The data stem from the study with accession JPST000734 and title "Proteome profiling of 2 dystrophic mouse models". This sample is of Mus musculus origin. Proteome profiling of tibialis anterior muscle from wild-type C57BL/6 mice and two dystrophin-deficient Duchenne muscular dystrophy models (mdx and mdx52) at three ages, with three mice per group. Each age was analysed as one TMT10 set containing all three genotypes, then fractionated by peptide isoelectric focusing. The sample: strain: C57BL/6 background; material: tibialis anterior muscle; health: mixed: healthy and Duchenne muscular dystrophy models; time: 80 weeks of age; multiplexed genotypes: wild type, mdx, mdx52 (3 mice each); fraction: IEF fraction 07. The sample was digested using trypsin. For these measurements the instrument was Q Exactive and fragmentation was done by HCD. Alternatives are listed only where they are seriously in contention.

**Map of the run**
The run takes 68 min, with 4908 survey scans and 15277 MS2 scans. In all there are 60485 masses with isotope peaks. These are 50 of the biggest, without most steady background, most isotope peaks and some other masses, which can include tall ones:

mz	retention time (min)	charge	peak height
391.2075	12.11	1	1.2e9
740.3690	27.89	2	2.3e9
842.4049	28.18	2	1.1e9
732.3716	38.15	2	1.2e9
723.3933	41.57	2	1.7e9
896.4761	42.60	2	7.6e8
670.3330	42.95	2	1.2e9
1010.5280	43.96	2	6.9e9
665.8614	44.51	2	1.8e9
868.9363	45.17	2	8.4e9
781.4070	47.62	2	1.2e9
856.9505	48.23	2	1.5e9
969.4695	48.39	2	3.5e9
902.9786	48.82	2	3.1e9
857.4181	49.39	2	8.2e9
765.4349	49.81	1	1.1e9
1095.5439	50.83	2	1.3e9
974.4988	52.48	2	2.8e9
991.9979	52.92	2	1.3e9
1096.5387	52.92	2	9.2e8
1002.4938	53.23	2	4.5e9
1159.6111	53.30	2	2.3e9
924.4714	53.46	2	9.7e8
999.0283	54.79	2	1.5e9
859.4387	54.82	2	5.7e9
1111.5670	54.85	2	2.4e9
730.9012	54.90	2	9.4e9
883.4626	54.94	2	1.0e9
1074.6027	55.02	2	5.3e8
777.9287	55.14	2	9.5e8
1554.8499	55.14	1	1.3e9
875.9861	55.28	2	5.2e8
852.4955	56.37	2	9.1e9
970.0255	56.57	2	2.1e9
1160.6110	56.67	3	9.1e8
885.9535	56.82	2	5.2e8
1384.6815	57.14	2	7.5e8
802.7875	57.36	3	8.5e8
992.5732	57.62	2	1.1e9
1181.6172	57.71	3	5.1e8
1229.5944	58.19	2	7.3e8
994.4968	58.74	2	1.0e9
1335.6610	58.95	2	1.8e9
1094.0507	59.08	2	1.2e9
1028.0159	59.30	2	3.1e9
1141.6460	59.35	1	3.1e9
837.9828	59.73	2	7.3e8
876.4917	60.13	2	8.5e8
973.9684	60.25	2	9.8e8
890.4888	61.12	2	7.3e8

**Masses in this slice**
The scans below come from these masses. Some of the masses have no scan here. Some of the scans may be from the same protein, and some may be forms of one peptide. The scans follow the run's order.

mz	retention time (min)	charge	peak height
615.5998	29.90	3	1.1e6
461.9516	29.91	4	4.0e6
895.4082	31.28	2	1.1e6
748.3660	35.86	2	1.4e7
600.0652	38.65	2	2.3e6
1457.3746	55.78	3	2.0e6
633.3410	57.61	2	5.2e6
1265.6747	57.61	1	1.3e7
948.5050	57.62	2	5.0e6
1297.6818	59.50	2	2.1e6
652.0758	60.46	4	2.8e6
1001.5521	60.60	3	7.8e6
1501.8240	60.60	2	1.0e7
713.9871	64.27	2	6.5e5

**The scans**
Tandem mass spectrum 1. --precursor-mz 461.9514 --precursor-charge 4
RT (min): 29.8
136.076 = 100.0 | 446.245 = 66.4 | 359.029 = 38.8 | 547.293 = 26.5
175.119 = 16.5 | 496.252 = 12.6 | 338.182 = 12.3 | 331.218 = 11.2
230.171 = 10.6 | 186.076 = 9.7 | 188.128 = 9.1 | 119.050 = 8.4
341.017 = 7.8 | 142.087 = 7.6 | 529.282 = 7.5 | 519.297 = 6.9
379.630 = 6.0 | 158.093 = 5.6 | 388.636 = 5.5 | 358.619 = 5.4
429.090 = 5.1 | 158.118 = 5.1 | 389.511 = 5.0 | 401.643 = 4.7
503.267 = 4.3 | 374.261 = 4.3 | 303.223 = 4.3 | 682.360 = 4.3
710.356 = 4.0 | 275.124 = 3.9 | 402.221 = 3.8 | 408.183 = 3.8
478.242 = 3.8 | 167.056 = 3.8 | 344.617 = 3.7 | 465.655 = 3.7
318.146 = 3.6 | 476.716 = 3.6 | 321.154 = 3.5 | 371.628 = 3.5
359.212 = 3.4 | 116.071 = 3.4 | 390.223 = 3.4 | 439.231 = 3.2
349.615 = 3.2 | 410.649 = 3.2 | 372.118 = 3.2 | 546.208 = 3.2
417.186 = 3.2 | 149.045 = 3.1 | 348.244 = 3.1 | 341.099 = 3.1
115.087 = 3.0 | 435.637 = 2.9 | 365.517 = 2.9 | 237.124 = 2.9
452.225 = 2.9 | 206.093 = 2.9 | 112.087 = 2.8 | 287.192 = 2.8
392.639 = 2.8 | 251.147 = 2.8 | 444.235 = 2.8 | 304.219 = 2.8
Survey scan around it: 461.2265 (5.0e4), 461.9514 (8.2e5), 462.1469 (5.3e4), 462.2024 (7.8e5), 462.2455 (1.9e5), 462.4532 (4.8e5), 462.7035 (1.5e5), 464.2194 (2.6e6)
Top hit: [TMT6plex]-TDTYVTDNGDGTYR and a calcium ion in place of two protons (+37.947 Da), position not fixed by the fragments
Confidence: 0.90
Fragment ions:
112.087  imm(R-NH3)
136.076  imm(Y)
158.093  y1-NH3
175.119  y1
230.171  cleaved tag
303.223  a1
321.154  y2-NH3
331.218  b1
338.182  y2
401.643  y7-H2O²⁺
410.649  y7²⁺
439.231  y3
446.245  b2
478.242  y4-H2O
496.252  y4
519.297  a3
529.282  b3-H2O
547.293  b3
682.360  a4
710.356  b4

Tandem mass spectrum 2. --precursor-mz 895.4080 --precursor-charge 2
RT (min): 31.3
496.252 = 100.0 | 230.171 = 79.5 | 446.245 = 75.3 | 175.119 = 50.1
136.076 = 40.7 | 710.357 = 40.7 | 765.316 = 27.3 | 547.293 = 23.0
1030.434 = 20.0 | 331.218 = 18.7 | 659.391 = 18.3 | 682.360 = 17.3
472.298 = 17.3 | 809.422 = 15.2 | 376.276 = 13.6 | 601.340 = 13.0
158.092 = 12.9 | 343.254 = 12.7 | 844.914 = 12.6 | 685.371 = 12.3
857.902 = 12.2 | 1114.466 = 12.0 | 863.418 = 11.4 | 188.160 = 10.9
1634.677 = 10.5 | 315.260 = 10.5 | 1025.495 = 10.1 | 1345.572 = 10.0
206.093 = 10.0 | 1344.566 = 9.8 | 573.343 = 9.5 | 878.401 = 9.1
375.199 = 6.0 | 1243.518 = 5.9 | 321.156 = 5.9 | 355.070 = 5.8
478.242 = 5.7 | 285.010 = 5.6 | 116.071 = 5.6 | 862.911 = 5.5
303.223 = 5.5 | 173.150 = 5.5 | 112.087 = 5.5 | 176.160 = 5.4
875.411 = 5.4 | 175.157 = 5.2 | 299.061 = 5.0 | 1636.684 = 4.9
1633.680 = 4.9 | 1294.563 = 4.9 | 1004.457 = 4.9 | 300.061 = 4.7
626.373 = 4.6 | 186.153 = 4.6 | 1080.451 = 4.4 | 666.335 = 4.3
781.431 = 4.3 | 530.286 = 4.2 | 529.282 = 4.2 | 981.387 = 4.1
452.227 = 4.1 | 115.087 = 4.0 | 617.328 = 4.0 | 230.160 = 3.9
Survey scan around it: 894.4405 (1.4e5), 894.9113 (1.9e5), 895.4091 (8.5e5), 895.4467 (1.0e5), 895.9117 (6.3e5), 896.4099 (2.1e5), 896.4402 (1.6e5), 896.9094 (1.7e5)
Compared with scan 1, this peptide measures about 54.98 Da lighter. Recurring here: scan 1's b1, b2, b3, b4, y1 and y4.
Top hit: [TMT6plex]-TDTYVTDN[Ammonia-loss]GDGTYR
Confidence: 0.70
Fragment ions:
112.087  imm(R-NH3)
136.076  imm(Y)
158.092  y1-NH3
175.119  y1
230.171  cleaved tag
303.223  a1
321.156  y2-NH3
331.218  b1
446.245  b2
478.242  y4-H2O
496.252  y4
529.282  b3-H2O
547.293  b3
682.360  a4
710.357  b4
765.316  y7
781.431  a5
809.422  b5
981.387  y9
1025.495  b7
1080.451  y10
1243.518  y11
1294.563  b10
1344.566  y12
1345.572  y12 M+1

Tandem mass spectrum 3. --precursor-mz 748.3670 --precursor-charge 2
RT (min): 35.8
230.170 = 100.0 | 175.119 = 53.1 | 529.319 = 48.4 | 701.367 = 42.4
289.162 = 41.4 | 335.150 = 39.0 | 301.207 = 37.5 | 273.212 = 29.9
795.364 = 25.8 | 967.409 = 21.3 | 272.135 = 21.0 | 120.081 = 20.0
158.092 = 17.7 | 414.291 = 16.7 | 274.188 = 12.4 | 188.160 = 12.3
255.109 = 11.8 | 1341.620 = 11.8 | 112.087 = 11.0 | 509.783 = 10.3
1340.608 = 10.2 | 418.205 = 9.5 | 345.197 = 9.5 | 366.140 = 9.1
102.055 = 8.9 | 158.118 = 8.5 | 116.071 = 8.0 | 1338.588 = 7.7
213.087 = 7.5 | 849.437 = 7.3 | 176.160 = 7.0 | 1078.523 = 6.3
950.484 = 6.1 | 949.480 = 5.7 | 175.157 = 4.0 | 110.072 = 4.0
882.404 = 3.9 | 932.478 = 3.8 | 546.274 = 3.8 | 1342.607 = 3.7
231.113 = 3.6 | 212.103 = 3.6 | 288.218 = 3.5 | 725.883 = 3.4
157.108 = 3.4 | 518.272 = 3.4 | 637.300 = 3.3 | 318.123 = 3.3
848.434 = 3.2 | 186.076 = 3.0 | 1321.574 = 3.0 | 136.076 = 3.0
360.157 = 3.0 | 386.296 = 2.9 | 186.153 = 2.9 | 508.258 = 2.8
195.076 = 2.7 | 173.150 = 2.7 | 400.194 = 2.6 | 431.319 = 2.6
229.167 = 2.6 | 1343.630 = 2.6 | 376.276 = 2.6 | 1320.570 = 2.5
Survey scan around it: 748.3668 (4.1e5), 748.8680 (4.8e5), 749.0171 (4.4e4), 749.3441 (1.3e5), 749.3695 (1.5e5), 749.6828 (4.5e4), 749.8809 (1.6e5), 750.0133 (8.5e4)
Top hit: [TMT6plex]-ALDGDFTEENR
Confidence: 0.99
Fragment ions:
102.055  imm(E)
112.087  imm(R-NH3)
120.081  imm(F)
157.108  y1-H2O
158.092  y1-NH3
175.119  y1
230.170  cleaved tag
272.135  y2-NH3
273.212  a1
289.162  y2
301.207  b1
386.296  a2
400.194  y3-H2O
414.291  b2
418.205  y3
529.319  b3
701.367  b5
795.364  y6
848.434  b6
949.480  b7
950.484  b7 M+1
967.409  y8
1078.523  b8

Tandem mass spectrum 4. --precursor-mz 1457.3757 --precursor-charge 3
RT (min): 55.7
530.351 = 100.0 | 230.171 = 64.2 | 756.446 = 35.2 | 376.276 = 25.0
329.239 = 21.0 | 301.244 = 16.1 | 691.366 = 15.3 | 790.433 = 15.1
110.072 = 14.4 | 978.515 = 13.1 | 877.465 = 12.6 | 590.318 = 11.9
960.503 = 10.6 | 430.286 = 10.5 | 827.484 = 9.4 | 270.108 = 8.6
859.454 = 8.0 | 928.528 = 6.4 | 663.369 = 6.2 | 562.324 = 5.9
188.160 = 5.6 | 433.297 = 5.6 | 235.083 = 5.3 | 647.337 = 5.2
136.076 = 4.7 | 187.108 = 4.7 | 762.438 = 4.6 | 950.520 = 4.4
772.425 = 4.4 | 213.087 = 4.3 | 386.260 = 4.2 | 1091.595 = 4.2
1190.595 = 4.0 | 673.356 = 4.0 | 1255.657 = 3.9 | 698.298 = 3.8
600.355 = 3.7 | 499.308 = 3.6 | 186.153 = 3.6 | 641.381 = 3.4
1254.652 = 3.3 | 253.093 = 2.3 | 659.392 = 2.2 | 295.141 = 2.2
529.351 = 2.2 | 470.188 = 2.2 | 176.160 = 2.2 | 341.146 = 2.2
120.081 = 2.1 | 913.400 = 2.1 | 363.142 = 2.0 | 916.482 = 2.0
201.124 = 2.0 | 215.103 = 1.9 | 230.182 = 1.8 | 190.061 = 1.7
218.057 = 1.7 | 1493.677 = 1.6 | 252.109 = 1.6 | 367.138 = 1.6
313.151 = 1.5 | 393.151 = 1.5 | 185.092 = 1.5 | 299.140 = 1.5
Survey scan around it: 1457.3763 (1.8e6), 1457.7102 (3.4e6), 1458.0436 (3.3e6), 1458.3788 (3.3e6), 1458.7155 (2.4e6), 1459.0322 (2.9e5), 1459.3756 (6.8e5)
Top hit: [TMT6plex]-VTC[Carbamidomethyl]TVSTPDGAELDVDVVENHDGTFDIYYTAPEPGK[TMT6plex]
Confidence: 0.90
Fragment ions:
110.072  imm(H)
120.081  imm(F)
136.076  imm(Y)
185.092  internal PD-CO
187.108  internal VS
201.124  internal TV
213.087  internal PD
215.103  internal DV
230.171  cleaved tag
252.109  internal NH
253.093  internal HD
270.108  internal PDG
301.244  a1
329.239  b1
341.146  internal PDGA
367.138  internal NHD
376.276  y1
430.286  b2
433.297  y2
470.188  internal PDGAE
530.351  y3
562.324  a3
590.318  b3
641.381  y4-H2O
659.392  y4
663.369  a4
673.356  b4-H2O
691.366  b4
756.446  y5
762.438  a5
772.425  b5-H2O
790.433  b5
827.484  y6
859.454  b6-H2O
877.465  b6
928.528  y7
950.520  a7
960.503  b7-H2O
978.515  b7
1091.595  y8
1190.595  b9
1254.652  y9
1255.657  y9 M+1
1493.677  b26-NH3²⁺

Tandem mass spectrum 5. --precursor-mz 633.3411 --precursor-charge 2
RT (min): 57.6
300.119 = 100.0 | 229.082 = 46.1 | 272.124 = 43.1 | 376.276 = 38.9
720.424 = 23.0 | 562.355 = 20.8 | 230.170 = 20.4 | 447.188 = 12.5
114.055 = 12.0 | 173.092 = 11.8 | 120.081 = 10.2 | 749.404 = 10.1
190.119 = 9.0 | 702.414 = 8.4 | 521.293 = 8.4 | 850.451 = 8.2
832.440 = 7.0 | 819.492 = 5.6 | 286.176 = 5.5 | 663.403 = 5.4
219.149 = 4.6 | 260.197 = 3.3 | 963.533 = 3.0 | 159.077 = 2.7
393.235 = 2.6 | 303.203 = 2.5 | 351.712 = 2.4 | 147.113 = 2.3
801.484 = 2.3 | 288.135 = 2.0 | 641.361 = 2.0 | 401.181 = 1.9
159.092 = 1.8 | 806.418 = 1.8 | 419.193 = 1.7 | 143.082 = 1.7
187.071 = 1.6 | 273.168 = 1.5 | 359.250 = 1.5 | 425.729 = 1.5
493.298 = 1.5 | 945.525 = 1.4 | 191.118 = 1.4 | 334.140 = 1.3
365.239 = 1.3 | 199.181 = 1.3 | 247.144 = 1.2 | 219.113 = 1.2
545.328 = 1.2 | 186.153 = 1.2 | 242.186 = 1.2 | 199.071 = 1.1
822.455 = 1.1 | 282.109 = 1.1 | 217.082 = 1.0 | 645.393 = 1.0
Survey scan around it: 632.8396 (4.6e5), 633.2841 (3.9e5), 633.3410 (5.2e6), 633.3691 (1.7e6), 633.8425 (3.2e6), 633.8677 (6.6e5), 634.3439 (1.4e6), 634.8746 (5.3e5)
Top hit: [Acetyl]-ADAFVGTWK[TMT6plex]
Confidence: 0.99
Fragment ions:
114.055  b1
120.081  imm(F)
159.077  internal GT
159.092  imm(W)
187.071  internal DA
191.118  internal AF-CO
219.113  internal AF
219.149  internal FV-CO
229.082  b2
230.170  cleaved tag
247.144  internal FV
272.124  a3
282.109  b3-H2O
288.135  internal TW
300.119  b3
334.140  internal DAF
351.712  y4-H2O²⁺
359.250  y1-NH3
376.276  y1
419.193  a4
447.188  b4
545.328  y2-NH3
562.355  y2
645.393  y3-H2O
663.403  y3
702.414  y4-H2O
720.424  y4
801.484  y5-H2O
819.492  y5

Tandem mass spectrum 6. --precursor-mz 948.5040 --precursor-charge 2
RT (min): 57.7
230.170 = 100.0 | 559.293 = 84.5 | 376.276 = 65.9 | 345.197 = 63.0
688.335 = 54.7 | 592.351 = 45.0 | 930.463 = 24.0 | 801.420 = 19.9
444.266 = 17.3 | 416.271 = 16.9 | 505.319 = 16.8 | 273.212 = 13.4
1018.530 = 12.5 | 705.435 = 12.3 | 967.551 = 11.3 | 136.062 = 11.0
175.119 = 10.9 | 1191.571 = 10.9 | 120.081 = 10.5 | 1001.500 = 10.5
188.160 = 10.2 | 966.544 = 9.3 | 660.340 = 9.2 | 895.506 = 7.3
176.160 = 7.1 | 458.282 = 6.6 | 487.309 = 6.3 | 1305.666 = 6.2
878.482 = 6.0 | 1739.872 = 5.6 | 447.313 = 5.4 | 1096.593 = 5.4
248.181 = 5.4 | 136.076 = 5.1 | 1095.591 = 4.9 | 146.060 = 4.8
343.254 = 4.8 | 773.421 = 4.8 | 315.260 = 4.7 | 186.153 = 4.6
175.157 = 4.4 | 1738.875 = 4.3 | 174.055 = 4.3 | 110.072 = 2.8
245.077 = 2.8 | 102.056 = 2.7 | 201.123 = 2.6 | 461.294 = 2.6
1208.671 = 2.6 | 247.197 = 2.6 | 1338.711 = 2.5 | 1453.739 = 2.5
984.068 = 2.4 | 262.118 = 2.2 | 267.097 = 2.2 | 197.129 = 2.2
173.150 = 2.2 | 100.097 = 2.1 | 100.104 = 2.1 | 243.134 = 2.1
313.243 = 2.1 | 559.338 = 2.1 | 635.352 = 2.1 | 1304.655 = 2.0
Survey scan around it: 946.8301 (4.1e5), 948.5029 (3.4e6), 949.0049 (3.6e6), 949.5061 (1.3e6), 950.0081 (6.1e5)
Top hit: [TMT6plex]-DVDEIEAW[Trp->Kynurenin]ISEK[TMT6plex]
Confidence: 0.90
Fragment ions:
102.056  imm(E)
201.123  internal IS
230.170  cleaved tag
243.134  internal EI
245.077  internal DE
262.118  internal AW[Trp->Kynurenin]
345.197  b1
376.276  y1
416.271  a2
444.266  b2
487.309  y2-H2O
505.319  y2
559.293  b3
592.351  y3
660.340  a4
688.335  b4
705.435  y4
773.421  a5
801.420  b5
878.482  y5-NH3
895.506  y5
930.463  b6
966.544  y6
967.551  y6 M+1
1001.500  b7
1095.591  y7
1096.593  y7 M+1
1191.571  b8
1208.671  y8
1304.655  b9

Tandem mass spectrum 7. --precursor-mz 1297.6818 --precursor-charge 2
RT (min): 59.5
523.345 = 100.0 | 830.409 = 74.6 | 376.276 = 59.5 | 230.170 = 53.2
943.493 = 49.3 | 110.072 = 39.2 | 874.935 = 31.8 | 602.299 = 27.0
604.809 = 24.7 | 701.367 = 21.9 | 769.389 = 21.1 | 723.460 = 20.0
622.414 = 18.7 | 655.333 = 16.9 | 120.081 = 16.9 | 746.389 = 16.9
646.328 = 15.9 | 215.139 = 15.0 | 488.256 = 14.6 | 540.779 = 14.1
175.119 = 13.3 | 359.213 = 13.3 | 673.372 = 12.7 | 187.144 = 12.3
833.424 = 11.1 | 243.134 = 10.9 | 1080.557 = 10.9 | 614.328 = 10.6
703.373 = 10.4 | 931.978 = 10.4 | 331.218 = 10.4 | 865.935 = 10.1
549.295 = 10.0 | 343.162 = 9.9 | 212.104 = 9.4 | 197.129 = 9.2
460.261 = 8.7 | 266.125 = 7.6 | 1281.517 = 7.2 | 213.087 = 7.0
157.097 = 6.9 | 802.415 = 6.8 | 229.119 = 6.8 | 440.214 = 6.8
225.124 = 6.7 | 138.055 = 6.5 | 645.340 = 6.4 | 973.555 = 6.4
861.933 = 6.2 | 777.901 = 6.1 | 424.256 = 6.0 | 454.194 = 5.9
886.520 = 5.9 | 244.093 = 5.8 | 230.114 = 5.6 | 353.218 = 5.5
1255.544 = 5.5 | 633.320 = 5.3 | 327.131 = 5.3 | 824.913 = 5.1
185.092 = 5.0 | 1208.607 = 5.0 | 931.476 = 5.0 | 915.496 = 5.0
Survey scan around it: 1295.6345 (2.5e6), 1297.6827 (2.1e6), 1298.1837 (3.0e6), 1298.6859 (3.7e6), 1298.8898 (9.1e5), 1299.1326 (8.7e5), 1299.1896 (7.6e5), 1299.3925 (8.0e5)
Top hit: [TMT6plex]-EENVEIHQTLDQTLLELNNL
Confidence: 0.99
Fragment ions:
110.072  imm(H)
229.119  y2-NH3
230.170  cleaved tag
331.218  a1
343.162  y3-NH3
359.213  b1
460.261  a2
488.256  b2
602.299  b3
673.372  a4
701.367  b4
769.389  b11²⁺
802.415  a5
824.913  b12-NH3²⁺
830.409  b5
833.424  b12²⁺
874.935  b13-H2O²⁺
915.496  a6
931.476  b14-H2O²⁺
931.978  b14-NH3²⁺
943.493  b6
1080.557  b7
1208.607  b8

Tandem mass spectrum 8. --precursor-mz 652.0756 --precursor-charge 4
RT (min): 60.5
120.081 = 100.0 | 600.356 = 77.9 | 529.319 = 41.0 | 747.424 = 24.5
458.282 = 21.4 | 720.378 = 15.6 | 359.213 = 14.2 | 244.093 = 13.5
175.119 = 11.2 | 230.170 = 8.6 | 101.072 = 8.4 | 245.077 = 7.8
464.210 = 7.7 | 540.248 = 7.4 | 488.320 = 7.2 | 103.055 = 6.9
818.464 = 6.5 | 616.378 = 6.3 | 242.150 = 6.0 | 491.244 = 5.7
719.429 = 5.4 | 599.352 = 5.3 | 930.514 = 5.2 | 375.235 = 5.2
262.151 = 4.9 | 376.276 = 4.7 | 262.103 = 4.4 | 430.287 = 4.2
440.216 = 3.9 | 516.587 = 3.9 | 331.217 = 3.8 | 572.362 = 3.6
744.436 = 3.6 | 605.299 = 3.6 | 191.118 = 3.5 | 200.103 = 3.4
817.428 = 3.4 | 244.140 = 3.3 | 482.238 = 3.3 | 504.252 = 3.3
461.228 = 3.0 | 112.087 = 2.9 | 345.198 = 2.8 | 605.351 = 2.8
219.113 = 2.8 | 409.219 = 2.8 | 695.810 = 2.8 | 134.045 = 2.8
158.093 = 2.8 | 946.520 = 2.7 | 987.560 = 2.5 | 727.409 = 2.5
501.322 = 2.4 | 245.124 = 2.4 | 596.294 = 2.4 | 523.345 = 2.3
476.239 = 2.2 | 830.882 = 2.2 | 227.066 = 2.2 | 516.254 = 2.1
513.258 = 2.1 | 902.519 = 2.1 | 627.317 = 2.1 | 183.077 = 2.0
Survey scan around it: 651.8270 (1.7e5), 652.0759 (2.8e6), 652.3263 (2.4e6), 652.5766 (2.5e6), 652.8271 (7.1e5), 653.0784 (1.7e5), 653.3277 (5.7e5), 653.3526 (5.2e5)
Top hit: [TMT6plex]-EVAAFAQFGSDLDAATQQLLSR, carrying a calcium ion in place of two protons (+37.947 Da) at an undetermined site
Confidence: 0.90
Fragment ions:
101.072  imm(Q)
112.087  imm(R-NH3)
120.081  imm(F)
158.093  y1-NH3
175.119  y1
191.118  internal AF-CO
200.103  internal AQ
219.113  internal AF
230.170  cleaved tag
242.150  internal QL
244.140  y2-H2O
245.124  y2-NH3
262.151  y2
331.217  a1
359.213  b1
375.235  y3
430.287  a2
458.282  b2
488.320  y4
501.322  a3
529.319  b3
572.362  a4
599.352  y5-NH3
600.356  b4
616.378  y5
627.317  y11²⁺
719.429  a5
727.409  y6-NH3
744.436  y6
747.424  b5
818.464  b6
946.520  b7
987.560  y9

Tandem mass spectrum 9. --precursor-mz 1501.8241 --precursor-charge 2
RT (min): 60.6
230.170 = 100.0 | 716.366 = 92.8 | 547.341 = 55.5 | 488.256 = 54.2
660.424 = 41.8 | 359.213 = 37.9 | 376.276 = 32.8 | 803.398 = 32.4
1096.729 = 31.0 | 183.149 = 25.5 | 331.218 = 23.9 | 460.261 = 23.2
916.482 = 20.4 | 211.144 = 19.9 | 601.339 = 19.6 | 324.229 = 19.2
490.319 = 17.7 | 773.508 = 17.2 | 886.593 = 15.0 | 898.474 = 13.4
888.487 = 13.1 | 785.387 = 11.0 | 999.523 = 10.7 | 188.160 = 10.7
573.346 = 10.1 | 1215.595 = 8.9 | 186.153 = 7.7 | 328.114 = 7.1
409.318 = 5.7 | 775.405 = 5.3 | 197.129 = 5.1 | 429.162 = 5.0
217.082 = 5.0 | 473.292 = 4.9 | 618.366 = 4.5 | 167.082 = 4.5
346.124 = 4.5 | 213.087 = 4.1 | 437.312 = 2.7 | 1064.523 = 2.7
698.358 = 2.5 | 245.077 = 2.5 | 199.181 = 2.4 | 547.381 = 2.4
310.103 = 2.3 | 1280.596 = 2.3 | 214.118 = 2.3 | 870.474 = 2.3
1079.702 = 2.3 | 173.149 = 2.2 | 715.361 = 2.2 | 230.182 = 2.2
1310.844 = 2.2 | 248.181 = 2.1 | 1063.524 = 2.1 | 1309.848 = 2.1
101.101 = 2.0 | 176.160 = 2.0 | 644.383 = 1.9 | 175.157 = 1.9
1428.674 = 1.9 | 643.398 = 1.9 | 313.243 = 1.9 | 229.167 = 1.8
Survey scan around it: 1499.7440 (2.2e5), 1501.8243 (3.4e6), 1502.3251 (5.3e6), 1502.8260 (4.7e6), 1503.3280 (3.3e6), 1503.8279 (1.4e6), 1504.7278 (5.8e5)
Top hit: [TMT6plex]-EELDSLM[Oxidation]TDETIANVPILILGNK[TMT6plex]
Confidence: 0.99
Fragment ions:
183.149  internal PI-CO
197.129  internal VP
211.144  internal PI
214.118  internal NV
217.082  internal TD
230.170  cleaved tag
245.077  internal DE
324.229  internal PIL
328.114  internal TDE-H2O
331.218  a1
346.124  internal TDE
359.213  b1
376.276  y1
437.312  internal PILI
460.261  a2
473.292  y2-NH3
488.256  b2
490.319  y2
547.341  y3
573.346  a3
601.339  b3
643.398  y4-NH3
660.424  y4
698.358  b4-H2O
716.366  b4
773.508  y5
775.405  a5
785.387  b5-H2O
803.398  b5
886.593  y6
888.487  a6
898.474  b6-H2O
916.482  b6
999.523  b7-CH4SO
1063.524  b7
1064.523  b7 M+1
1079.702  y8-NH3
1096.729  y8
1215.595  b9-CH4SO
1309.848  y10
1310.844  y10 M+1

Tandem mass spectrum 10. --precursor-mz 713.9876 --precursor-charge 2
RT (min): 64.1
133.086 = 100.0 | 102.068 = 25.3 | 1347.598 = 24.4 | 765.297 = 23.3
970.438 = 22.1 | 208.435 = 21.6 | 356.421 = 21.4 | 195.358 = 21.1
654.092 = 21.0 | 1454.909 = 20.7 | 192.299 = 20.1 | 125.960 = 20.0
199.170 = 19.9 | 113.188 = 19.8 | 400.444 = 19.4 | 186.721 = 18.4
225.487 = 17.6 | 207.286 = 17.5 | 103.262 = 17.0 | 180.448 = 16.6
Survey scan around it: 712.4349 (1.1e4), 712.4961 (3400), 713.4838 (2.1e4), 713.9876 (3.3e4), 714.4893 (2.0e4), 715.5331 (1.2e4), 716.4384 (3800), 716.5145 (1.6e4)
Top hit: no peptide assigned

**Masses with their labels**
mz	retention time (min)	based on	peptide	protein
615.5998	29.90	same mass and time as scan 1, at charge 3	[TMT6plex]-TDTYVTDNGDGTYR, carrying a calcium ion in place of two protons (+37.947 Da) at an undetermined site	Flnc
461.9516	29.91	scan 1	[TMT6plex]-TDTYVTDNGDGTYR and a calcium ion in place of two protons (+37.947 Da), position not fixed by the fragments	Flnc
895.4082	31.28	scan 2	[TMT6plex]-TDTYVTDN[Ammonia-loss]GDGTYR (uncertain)	Flnc, if the peptide is right
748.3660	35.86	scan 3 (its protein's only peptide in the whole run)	[TMT6plex]-ALDGDFTEENR	Tln1 (rests on one peptide)
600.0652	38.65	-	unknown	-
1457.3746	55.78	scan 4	[TMT6plex]-VTC[Carbamidomethyl]TVSTPDGAELDVDVVENHDGTFDIYYTAPEPGK[TMT6plex]	Flnc
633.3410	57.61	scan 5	[Acetyl]-ADAFVGTWK[TMT6plex]	Fabp3
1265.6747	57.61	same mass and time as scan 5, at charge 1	[Acetyl]-ADAFVGTWK[TMT6plex]	Fabp3
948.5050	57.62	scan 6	[TMT6plex]-DVDEIEAW[Trp->Kynurenin]ISEK[TMT6plex]	Sptan1
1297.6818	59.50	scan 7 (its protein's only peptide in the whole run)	[TMT6plex]-EENVEIHQTLDQTLLELNNL	Tpm2 (rests on one peptide)
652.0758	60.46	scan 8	[TMT6plex]-EVAAFAQFGSDLDAATQQLLSR and a calcium ion in place of two protons (+37.947 Da), position not fixed by the fragments	Atp5f1a
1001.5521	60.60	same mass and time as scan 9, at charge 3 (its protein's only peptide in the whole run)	[TMT6plex]-EELDSLM[Oxidation]TDETIANVPILILGNK[TMT6plex]	Sar1b (rests on one peptide)
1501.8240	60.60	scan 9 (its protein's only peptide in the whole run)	[TMT6plex]-EELDSLM[Oxidation]TDETIANVPILILGNK[TMT6plex]	Sar1b (rests on one peptide)
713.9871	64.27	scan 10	unknown	-

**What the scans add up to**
- Scans 1 and 4: 2 peptides of Filamin-C (Flnc, Q8VHX6). These scans cover residues 1301-1314 and 1679-1714 of its 2726 residues. Scan 2 may belong here too.